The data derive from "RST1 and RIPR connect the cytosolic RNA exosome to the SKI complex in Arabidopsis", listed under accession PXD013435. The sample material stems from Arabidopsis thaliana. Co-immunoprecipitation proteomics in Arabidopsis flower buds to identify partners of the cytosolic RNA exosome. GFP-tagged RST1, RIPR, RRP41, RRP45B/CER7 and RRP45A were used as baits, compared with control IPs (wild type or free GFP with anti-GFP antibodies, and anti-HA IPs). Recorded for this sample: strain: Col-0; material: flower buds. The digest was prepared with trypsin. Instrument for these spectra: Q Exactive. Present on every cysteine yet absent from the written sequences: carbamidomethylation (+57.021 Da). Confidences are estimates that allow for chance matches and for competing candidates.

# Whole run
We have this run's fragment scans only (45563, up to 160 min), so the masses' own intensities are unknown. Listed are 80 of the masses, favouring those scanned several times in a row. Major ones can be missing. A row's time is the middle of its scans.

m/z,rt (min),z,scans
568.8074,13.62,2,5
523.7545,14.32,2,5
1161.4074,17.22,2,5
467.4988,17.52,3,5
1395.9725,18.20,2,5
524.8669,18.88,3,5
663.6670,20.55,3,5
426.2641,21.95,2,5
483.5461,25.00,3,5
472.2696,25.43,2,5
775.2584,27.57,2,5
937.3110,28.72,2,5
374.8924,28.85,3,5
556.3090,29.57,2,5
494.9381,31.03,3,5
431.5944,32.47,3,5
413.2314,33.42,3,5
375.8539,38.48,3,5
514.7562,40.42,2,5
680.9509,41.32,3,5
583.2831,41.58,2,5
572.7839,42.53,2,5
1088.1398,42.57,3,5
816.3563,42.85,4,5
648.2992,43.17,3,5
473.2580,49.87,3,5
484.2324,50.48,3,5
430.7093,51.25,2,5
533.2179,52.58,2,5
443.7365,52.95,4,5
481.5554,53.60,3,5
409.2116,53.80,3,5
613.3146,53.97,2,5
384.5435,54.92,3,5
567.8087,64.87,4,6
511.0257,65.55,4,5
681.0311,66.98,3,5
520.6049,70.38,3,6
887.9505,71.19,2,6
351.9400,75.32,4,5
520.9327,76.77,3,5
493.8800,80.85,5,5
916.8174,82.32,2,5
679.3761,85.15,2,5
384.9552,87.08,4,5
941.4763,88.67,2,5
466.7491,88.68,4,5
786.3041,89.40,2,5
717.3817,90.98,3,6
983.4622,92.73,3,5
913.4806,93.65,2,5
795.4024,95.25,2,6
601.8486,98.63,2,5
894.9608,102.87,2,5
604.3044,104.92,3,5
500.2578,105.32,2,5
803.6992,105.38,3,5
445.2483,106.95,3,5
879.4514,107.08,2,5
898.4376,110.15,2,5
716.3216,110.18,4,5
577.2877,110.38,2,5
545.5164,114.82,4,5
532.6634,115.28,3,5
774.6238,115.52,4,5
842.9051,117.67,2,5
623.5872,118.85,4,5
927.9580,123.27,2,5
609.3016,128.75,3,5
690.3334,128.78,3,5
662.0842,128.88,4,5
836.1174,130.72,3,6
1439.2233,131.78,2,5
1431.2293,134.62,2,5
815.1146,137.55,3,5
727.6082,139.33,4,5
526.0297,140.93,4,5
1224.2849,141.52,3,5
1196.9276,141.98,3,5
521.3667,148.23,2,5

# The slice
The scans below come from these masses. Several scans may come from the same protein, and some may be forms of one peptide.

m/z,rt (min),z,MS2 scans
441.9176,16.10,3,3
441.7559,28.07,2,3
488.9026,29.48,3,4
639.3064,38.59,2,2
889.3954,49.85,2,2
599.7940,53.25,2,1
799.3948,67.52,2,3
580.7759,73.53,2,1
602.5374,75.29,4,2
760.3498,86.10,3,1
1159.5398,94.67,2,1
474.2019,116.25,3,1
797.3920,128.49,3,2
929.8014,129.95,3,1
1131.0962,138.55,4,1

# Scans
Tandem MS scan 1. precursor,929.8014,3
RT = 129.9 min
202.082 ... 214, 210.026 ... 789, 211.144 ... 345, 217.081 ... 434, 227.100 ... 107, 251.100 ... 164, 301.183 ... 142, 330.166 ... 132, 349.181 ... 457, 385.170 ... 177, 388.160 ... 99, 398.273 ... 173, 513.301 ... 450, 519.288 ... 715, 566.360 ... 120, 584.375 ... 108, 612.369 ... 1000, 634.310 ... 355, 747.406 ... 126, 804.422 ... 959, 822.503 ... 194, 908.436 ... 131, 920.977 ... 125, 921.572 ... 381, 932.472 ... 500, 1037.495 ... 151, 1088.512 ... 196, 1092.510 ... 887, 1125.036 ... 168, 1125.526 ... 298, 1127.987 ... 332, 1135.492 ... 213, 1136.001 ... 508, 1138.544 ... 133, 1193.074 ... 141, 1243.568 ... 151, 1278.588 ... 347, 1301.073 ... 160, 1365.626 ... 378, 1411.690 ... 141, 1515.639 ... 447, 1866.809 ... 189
Matched peaks:
202.08,int SN
211.14,int PL
217.08,int ES
349.18,y3
398.27,int KGLV
513.30,b5
519.29,y5
584.38,a6
612.37,b6
634.31,y6
747.41,y7
804.42,y8
822.50,b8
921.57,b9
932.47,y9
1088.51,y20++
1092.51,y10
1278.59,y11
1365.63,y12
1866.81,y17
Candidates:
1) VDKGLVPLVGSNNESWCQGLDGLSSR (0.90)
From: Fructose-bisphosphate aldolase 2, chloroplastic (FBA2, Q944G9)

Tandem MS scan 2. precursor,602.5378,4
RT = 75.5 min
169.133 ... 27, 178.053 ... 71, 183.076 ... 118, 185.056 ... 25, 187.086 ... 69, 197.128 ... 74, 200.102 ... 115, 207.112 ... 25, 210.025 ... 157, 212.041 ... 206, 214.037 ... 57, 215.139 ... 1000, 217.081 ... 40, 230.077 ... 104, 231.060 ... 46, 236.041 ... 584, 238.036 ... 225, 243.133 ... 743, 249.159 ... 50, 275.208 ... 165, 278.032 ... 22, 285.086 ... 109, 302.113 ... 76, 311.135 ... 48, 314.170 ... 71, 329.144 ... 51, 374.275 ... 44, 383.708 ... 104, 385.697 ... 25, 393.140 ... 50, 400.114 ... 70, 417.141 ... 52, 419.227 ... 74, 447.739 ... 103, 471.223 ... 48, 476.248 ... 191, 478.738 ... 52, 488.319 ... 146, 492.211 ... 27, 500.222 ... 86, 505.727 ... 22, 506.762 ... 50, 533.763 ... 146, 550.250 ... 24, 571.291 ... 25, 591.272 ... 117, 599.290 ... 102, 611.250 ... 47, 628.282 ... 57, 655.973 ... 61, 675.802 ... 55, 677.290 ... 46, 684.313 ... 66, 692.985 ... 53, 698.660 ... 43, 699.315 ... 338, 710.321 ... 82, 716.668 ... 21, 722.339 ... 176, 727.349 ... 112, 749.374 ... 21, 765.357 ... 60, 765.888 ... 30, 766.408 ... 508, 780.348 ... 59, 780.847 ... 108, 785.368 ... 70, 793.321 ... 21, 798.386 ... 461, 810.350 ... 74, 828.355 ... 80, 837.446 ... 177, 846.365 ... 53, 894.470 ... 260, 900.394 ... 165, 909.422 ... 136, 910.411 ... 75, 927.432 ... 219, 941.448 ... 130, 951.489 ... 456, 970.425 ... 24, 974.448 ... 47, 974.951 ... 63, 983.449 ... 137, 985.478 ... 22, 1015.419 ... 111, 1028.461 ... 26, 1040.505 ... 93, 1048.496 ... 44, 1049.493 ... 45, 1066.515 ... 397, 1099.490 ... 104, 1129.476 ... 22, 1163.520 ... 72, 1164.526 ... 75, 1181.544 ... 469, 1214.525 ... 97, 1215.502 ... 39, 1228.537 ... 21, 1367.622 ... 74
Matched peaks:
200.10,int AQ
215.14,a2
230.08,int DN
231.06,int DD
243.13,b2
275.21,y2
302.11,int WD
311.14,int EAQ-H2O
314.17,b3
329.14,int EAQ
374.28,y3
383.71,y6++
393.14,int YDN
417.14,int WDD
419.23,y7++
447.74,y8++
471.22,b10++
476.25,y9++
488.32,y4
492.21,int YDNV
533.76,y10++
591.27,y11++
655.97,y19+++
675.80,y12-NH3++
684.31,y12++
698.66,y20+++
722.34,y21+++
749.37,y6-NH3
765.36,y22+++
766.41,y6
837.45,y7
894.47,y8
941.45,b10
951.49,y9
974.45,y19-H2O++
974.95,y19-NH3++
983.45,y19++
1040.51,b11
1048.50,y10-H2O
1049.49,y10-NH3
1066.52,y10
1163.52,y11-H2O
1164.53,y11-NH3
1181.54,y11
1367.62,y12
Candidates:
1) LEAQGGRGGDVWDDGGAYDNVKK (0.99)
From: Jacalin-related lectin 35 (JAL35, O04309)

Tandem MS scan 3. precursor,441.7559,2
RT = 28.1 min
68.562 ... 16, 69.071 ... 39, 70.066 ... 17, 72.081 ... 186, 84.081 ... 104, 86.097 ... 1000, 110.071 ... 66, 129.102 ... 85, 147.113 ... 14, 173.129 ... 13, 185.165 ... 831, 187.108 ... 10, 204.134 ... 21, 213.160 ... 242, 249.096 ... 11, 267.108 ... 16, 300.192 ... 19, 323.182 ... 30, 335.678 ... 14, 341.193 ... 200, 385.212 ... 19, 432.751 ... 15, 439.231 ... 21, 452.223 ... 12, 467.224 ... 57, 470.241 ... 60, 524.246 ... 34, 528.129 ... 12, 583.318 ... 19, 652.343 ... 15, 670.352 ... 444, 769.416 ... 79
Matched peaks:
72.08,imm. V
84.08,imm. K-NH3
86.10,imm. L/I
110.07,imm. H
129.10,y1-H2O
147.11,y1
185.17,a2
187.11,y2-NH3
204.13,y2
213.16,b2
249.10,int EH-H2O
267.11,int EH
300.19,b3
323.18,y3-H2O
335.68,y6++
341.19,y3
385.21,y7++
432.75,parent-H2O++
452.22,y4-H2O
467.22,int SLEH
470.24,y4
583.32,y5
652.34,y6-H2O
670.35,y6
769.42,y7
Candidates:
1) IVSLEHGK (0.99)
From: Jacalin-related lectin 35 (JAL35, O04309)

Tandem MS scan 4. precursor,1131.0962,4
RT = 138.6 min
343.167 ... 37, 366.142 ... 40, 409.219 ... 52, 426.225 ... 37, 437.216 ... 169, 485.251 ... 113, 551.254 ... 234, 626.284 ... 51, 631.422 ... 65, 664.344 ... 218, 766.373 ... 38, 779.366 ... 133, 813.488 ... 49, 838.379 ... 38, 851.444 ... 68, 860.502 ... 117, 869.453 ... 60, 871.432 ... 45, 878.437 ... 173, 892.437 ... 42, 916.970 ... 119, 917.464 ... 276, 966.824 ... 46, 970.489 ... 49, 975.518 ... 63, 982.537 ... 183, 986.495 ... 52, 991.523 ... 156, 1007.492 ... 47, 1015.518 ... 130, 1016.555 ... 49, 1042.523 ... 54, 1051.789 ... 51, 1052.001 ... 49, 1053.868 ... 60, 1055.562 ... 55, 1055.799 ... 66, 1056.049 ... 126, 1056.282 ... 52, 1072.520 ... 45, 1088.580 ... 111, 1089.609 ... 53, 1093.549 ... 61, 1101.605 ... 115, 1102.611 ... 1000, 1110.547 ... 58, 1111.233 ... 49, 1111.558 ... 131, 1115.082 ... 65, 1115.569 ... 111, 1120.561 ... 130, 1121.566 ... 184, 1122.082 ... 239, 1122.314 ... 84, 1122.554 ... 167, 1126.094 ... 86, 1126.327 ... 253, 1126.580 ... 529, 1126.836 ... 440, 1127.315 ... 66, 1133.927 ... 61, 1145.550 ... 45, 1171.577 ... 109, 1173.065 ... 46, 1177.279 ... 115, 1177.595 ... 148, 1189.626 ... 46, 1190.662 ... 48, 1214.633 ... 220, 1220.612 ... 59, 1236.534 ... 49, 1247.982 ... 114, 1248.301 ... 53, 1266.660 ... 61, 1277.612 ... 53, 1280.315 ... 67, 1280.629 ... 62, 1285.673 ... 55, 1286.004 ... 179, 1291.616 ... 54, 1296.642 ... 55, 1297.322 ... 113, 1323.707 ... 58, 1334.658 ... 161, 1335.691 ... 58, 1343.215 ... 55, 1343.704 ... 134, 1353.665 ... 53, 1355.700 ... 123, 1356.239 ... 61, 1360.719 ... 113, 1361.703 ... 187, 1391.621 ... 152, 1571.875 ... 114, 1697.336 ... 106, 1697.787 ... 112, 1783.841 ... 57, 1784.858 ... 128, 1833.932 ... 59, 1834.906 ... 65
Matched peaks: -
Candidates: no confident match

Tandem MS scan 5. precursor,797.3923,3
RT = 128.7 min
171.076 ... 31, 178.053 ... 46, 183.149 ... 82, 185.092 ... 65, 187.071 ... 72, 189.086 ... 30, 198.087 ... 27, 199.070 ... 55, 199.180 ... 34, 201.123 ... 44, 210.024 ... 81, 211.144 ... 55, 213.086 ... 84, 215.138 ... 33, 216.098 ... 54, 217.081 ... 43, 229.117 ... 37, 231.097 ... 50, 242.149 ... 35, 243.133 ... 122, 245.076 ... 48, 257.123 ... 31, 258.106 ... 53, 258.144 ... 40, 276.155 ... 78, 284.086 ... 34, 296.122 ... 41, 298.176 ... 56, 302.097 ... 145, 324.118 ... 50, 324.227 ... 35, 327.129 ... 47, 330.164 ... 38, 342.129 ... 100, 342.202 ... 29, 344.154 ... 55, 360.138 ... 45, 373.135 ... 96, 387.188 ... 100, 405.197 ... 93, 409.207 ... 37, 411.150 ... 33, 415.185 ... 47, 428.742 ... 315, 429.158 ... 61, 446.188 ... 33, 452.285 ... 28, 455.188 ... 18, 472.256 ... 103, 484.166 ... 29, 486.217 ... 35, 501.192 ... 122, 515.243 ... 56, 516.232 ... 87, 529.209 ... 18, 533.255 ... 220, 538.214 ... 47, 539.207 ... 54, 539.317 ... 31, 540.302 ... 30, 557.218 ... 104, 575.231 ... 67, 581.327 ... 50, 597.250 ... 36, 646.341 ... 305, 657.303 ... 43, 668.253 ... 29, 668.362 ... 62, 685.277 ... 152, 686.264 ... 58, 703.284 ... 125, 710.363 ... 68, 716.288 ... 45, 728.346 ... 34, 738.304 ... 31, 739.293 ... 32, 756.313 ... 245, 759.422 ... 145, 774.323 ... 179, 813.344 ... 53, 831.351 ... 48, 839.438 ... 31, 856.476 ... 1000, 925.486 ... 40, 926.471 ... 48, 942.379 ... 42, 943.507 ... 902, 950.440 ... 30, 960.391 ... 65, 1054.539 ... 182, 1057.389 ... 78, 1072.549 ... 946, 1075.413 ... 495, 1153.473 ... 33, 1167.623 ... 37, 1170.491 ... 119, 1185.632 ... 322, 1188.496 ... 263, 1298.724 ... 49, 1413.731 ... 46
Matched peaks: -
Candidates: unknown

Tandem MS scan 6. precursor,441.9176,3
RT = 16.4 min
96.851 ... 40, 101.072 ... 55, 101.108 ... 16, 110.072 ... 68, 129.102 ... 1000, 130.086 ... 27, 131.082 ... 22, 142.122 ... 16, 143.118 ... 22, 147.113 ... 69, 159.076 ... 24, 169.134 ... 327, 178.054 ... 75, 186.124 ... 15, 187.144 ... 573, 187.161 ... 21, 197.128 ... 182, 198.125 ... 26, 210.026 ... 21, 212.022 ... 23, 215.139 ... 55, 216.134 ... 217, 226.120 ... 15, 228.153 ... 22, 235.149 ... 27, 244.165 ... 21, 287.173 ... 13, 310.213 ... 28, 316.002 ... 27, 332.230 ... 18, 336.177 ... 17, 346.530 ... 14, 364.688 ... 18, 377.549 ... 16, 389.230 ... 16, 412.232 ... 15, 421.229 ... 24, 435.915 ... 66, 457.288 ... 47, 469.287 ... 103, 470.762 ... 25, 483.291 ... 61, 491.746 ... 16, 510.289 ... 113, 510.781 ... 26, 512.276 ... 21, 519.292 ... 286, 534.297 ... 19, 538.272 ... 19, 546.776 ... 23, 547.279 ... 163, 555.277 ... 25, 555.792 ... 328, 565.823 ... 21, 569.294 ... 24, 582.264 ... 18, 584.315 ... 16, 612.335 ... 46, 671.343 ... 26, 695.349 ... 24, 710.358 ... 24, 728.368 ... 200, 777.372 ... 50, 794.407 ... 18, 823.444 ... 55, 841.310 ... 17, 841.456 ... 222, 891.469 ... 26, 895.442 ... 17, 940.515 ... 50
Matched peaks:
101.11,imm. K
110.07,imm. H
129.10,y1-H2O
130.09,y1-NH3
131.08,a2
147.11,y1
159.08,b2
235.15,y4++
287.17,b3
310.21,int PVL
332.23,y3
336.18,y6++
346.53,y10+++
364.69,y7++
389.23,y11+++
412.23,y8-H2O++
421.23,y8++
435.92,parent-H2O+++
469.29,y4
470.76,y9++
483.29,b5
510.29,y10-H2O++
510.78,y10-NH3++
519.29,y10++
569.29,int PVLGSD
584.32,y5
671.34,y6
710.36,y7-H2O
728.37,y7
823.44,y8-H2O
841.46,y8
940.52,y9
Candidates:
1) ASKPVLGSDHGKK (0.99)
From: Jacalin-related lectin 35 (JAL35, O04309)

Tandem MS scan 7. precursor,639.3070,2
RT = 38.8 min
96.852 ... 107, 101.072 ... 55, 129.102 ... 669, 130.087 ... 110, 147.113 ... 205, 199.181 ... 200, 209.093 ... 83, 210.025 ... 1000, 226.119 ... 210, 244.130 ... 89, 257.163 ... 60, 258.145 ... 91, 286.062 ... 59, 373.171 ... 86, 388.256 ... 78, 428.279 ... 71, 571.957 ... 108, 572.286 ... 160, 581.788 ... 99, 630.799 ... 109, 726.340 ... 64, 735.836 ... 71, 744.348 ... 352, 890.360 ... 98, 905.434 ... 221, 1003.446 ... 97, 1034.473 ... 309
Matched peaks:
101.07,imm. Q
129.10,y1-H2O
130.09,y1-NH3
147.11,y1
226.12,b2-H2O
244.13,b2
257.16,y2-H2O
258.15,y2-NH3
373.17,b3
388.26,y3
581.79,y9++
630.80,parent-NH3++
890.36,b7
905.43,y7
1003.45,b8
1034.47,y8
Candidates:
1) DKECEEVLQK (0.99)
From: Sugar transporter ERD6-like 12 (SUGTL5, Q8VZT3)

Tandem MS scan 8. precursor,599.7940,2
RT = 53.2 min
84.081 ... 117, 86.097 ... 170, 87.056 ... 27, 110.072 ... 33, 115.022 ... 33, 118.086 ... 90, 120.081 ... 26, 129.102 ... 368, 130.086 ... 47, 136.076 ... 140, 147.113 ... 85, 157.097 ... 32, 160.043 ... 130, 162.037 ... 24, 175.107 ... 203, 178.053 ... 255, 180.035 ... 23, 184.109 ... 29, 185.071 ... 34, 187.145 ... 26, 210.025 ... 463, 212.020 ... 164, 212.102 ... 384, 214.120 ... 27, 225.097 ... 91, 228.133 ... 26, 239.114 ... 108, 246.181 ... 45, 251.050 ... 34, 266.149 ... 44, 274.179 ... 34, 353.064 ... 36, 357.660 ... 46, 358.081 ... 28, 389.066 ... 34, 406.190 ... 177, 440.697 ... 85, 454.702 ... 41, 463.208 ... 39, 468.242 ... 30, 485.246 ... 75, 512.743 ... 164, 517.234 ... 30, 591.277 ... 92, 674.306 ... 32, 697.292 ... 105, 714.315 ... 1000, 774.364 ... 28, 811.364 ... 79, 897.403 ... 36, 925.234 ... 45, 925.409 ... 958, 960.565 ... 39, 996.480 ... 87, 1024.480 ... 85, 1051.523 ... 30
Matched peaks:
87.06,imm. N
118.09,y1
157.10,y2-H2O
175.11,y2
184.11,int PN-CO
212.10,int PN
214.12,int NV
274.18,y3
357.66,b7++
406.19,b8++
454.70,b9-NH3++
463.21,b9++
468.24,y5-NH3
485.25,b5
512.74,b10++
591.28,parent-NH3++
697.29,b7-NH3
714.32,b7
811.36,b8
925.41,b9
996.48,a10
1024.48,b10
Candidates:
1) RVGGDNDPNVGV (0.99)
From: Ammonium transporter 1 member 4 (AMT1-4, Q9SVT8)

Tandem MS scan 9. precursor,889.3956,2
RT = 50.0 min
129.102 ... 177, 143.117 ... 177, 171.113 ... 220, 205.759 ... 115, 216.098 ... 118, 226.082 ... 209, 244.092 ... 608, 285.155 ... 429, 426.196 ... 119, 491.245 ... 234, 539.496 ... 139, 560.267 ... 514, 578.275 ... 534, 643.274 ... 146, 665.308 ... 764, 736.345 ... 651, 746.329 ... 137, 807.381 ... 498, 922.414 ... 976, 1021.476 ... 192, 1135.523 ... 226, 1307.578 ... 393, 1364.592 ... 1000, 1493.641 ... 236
Matched peaks:
143.12,a2
171.11,b2
216.10,int NE-CO
226.08,int NE-H2O
244.09,int NE
285.16,b3
491.25,y5
560.27,y6-H2O
578.28,y6
643.27,b7
665.31,y7
736.35,y8
807.38,y9
922.41,y10
1021.48,y11
1135.52,y12
1307.58,y14
1364.59,y15
1493.64,y16
Candidates:
1) GLNEGGDNVDAASSGKEAS (0.99)
From: SART-1 family protein DOT2 (DOT2, Q9LFE0)

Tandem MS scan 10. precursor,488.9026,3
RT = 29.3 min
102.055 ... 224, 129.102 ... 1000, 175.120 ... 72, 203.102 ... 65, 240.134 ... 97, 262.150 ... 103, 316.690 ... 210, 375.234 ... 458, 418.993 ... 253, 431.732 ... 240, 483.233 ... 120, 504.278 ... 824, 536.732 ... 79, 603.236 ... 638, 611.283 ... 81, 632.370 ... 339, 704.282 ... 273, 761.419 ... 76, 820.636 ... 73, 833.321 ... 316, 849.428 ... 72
Matched peaks:
102.06,imm. E
175.12,y1
262.15,y2
316.69,y5++
375.23,y3
431.73,y7++
483.23,parent-NH3+++
504.28,y4
536.73,b9-H2O++
603.24,b5
611.28,y10++
632.37,y5
704.28,b6
761.42,y6
833.32,b7
Candidates:
1) SRDEDTEKEISR (0.99)
From: SART-1 family protein DOT2 (DOT2, Q9LFE0)

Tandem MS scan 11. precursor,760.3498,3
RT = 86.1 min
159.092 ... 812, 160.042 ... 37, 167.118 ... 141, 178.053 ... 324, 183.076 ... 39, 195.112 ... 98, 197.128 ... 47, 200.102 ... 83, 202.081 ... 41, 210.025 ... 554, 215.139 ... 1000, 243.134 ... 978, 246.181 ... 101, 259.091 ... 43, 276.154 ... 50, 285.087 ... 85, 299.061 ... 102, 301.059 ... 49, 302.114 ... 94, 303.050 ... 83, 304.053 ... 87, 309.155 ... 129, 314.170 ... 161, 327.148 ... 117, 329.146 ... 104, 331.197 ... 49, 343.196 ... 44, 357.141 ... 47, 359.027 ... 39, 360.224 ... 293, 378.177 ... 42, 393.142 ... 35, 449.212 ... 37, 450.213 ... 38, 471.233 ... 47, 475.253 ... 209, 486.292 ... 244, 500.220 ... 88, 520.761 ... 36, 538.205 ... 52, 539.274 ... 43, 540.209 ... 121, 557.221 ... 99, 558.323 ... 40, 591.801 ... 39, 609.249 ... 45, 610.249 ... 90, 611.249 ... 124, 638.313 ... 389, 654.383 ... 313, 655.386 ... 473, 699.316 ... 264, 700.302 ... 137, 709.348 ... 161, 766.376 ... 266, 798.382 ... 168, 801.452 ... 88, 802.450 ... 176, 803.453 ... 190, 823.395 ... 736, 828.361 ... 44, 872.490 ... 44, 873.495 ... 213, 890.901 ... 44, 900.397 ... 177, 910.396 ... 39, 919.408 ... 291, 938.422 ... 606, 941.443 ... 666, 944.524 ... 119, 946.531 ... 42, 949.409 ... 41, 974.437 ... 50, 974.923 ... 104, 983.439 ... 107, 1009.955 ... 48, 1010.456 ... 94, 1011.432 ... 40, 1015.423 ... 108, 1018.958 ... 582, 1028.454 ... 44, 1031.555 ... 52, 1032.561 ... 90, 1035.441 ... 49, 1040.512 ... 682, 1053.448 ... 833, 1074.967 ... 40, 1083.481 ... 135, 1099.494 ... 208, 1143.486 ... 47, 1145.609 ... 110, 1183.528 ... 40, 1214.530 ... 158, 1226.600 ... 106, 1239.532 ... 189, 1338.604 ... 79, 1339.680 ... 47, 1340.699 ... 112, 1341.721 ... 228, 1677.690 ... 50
Relative to scan 2, this peptide measures about 128.09 Da lighter. Shared peaks include that scan's b2, b3, b10, b10++ and b11. Shifted by that mass: scan 2's y3 to 246.18 (y2 here), y4 to 360.22 (y3 here), y6 to 638.31 (y5 here), y7 to 709.35 (y6 here), y8 to 766.38 (y7 here).
Matched peaks:
159.09,imm. W
200.10,int AQ
215.14,a2
243.13,b2
246.18,y2
302.11,int WD
314.17,b3
329.15,int EAQ
343.20,y3-NH3
360.22,y3
393.14,int YDN
471.23,b10++
475.25,y4
520.76,b11++
638.31,y5
709.35,y6
766.38,y7
823.40,y8
890.90,y17++
910.40,y18-H2O++
919.41,y18++
938.42,y9
941.44,b10
974.44,y19-H2O++
974.92,y19-NH3++
983.44,y19++
1009.96,y20-H2O++
1010.46,y20-NH3++
1018.96,y20++
1035.44,y10-H2O
1040.51,b11
1053.45,y10
1074.97,y21-NH3++
1083.48,y21++
1226.60,b12
1239.53,y11
1338.60,y12
Candidates:
1) LEAQGGRGGDVWDDGGAYDNVK (0.99)
From: Jacalin-related lectin 35 (JAL35, O04309)

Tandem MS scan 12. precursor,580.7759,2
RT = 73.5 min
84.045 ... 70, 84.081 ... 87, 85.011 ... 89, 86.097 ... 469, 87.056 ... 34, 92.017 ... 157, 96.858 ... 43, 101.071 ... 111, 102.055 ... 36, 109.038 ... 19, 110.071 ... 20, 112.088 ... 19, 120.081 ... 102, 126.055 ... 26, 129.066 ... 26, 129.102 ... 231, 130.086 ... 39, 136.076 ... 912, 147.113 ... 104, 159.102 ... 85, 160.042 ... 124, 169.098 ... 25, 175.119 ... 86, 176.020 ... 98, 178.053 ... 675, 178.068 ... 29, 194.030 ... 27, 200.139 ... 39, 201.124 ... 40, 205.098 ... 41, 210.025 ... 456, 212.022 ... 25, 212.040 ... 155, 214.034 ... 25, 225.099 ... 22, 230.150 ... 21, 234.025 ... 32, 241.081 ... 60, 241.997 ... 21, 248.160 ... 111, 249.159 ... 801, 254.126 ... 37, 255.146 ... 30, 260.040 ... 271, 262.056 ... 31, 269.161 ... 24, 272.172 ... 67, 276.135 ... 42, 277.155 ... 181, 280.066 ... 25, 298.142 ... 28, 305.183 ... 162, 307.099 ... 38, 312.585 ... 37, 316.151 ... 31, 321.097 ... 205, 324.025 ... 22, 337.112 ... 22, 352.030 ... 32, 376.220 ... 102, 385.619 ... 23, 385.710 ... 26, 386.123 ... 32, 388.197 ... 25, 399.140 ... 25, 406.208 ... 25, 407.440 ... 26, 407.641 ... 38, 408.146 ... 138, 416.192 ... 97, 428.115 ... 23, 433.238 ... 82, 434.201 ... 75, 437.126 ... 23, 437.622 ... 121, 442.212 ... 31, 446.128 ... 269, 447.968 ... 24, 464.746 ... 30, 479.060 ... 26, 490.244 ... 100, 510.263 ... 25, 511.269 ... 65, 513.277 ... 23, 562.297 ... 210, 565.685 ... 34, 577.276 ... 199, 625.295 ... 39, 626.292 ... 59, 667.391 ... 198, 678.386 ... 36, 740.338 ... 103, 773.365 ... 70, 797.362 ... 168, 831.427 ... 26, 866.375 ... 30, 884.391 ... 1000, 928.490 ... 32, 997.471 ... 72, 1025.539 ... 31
Matched peaks:
86.10,imm. L/I
112.09,imm. R-NH3
136.08,imm. Y
175.12,y1
249.16,a2
255.15,y2-NH3
272.17,y2
277.16,b2
490.24,y4
577.28,y5
740.34,y6
797.36,y7
866.38,y8-H2O
884.39,y8
997.47,y9
Candidates:
1) YLSGYSSMPR (0.99)
From: Protein Ycf2 (ycf2-A, P56786)

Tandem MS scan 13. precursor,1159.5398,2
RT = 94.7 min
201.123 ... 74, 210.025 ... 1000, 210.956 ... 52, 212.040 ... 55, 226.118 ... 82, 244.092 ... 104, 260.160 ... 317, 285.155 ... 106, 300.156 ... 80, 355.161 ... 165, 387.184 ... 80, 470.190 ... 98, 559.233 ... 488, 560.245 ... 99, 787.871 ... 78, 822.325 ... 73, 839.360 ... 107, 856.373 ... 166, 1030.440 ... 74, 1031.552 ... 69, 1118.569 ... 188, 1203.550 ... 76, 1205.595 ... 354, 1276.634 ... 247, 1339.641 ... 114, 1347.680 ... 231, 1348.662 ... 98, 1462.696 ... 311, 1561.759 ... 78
Compared with scan 9, the neutral mass is about 540.29 Da heavier. The peaks in common include scan 9's b3. Moved by the same mass: scan 9's y5 to 1031.55 (y10 here), y6 to 1118.57 (y11 here), y7 to 1205.60 (y12 here), y8 to 1276.63 (y13 here), y9 to 1347.68 (y14 here).
Matched peaks:
244.09,int NE
260.16,y2
285.16,b3
300.16,int ALD
387.18,int SALD
839.36,b9-NH3
856.37,b9
1031.55,y10
1118.57,y11
1205.60,y12
1276.63,y13
1347.68,y14
1462.70,y15
1561.76,y16
Candidates:
1) GLNEGGDNVDAASSGKEASALDLQ (0.90)
From: SART-1 family protein DOT2 (DOT2, Q9LFE0)

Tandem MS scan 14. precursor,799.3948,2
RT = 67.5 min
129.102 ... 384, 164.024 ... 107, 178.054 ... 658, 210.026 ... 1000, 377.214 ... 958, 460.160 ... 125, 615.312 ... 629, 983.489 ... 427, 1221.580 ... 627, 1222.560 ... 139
Matched peaks: -
Candidates: none found

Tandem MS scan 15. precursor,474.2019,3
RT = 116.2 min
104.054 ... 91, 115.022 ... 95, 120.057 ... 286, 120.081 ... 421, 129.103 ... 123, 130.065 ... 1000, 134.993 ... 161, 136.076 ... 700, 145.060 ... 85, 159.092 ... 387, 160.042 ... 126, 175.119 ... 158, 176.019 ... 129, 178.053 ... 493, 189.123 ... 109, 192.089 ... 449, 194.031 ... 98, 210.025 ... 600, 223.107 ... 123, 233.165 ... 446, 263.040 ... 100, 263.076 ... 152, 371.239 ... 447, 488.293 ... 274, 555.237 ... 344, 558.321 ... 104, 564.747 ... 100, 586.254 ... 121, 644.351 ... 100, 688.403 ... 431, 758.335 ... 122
Matched peaks: -
Candidates: not identified

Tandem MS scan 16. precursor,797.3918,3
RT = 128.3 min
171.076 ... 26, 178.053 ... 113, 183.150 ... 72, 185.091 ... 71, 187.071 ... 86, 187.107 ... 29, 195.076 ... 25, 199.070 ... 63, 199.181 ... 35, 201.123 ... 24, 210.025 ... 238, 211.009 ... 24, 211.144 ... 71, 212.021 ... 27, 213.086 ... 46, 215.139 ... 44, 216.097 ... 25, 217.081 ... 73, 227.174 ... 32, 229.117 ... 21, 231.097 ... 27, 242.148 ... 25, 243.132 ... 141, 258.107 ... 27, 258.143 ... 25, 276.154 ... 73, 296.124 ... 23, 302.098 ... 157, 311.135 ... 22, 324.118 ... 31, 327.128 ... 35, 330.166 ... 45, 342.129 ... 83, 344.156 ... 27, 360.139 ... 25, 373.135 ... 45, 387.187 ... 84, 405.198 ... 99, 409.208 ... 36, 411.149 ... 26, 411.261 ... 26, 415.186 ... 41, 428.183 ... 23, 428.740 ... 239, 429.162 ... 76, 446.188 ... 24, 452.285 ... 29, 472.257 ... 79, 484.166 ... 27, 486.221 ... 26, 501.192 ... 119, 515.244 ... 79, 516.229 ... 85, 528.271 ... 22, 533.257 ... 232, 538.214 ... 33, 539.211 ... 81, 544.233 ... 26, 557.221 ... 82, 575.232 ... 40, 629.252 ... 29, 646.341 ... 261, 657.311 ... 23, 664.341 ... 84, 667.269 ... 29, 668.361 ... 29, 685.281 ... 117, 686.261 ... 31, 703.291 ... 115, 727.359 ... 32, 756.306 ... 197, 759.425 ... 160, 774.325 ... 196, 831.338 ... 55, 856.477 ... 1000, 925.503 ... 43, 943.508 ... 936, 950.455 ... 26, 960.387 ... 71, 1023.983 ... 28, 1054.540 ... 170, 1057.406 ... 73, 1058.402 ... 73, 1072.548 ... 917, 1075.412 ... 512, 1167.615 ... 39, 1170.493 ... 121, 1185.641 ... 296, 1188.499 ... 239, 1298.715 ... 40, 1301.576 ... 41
Matched peaks: -
Candidates: not identified

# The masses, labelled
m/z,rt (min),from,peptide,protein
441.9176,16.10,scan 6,ASKPVLGSDHGKK,JAL35
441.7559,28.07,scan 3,IVSLEHGK,JAL35
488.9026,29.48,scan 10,SRDEDTEKEISR,DOT2
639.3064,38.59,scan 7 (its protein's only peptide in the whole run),DKECEEVLQK,SUGTL5 (rests on one peptide)
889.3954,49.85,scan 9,GLNEGGDNVDAASSGKEAS,DOT2
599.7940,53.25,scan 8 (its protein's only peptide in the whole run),RVGGDNDPNVGV,AMT1-4 (rests on one peptide)
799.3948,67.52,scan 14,unassigned,-
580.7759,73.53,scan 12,YLSGYSSMPR,ycf2-A
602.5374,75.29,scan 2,LEAQGGRGGDVWDDGGAYDNVKK,JAL35
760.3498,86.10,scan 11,LEAQGGRGGDVWDDGGAYDNVK,JAL35
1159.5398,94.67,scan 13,GLNEGGDNVDAASSGKEASALDLQ,DOT2
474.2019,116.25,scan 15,unassigned,-
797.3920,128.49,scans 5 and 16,unassigned,-
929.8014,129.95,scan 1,VDKGLVPLVGSNNESWCQGLDGLSSR,FBA2
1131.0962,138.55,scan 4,unassigned,-

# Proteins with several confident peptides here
- Scans 2, 3, 6 and 11: 4 peptides of Jacalin-related lectin 35 (JAL35, O04309). These scans cover residues 159-181, 204-211 and 350-362 of its 451 residues.
- Scans 9, 10 and 13: 3 peptides of SART-1 family protein DOT2 (DOT2, Q9LFE0). These scans cover residues 69-80 and 156-179 of its 820 residues.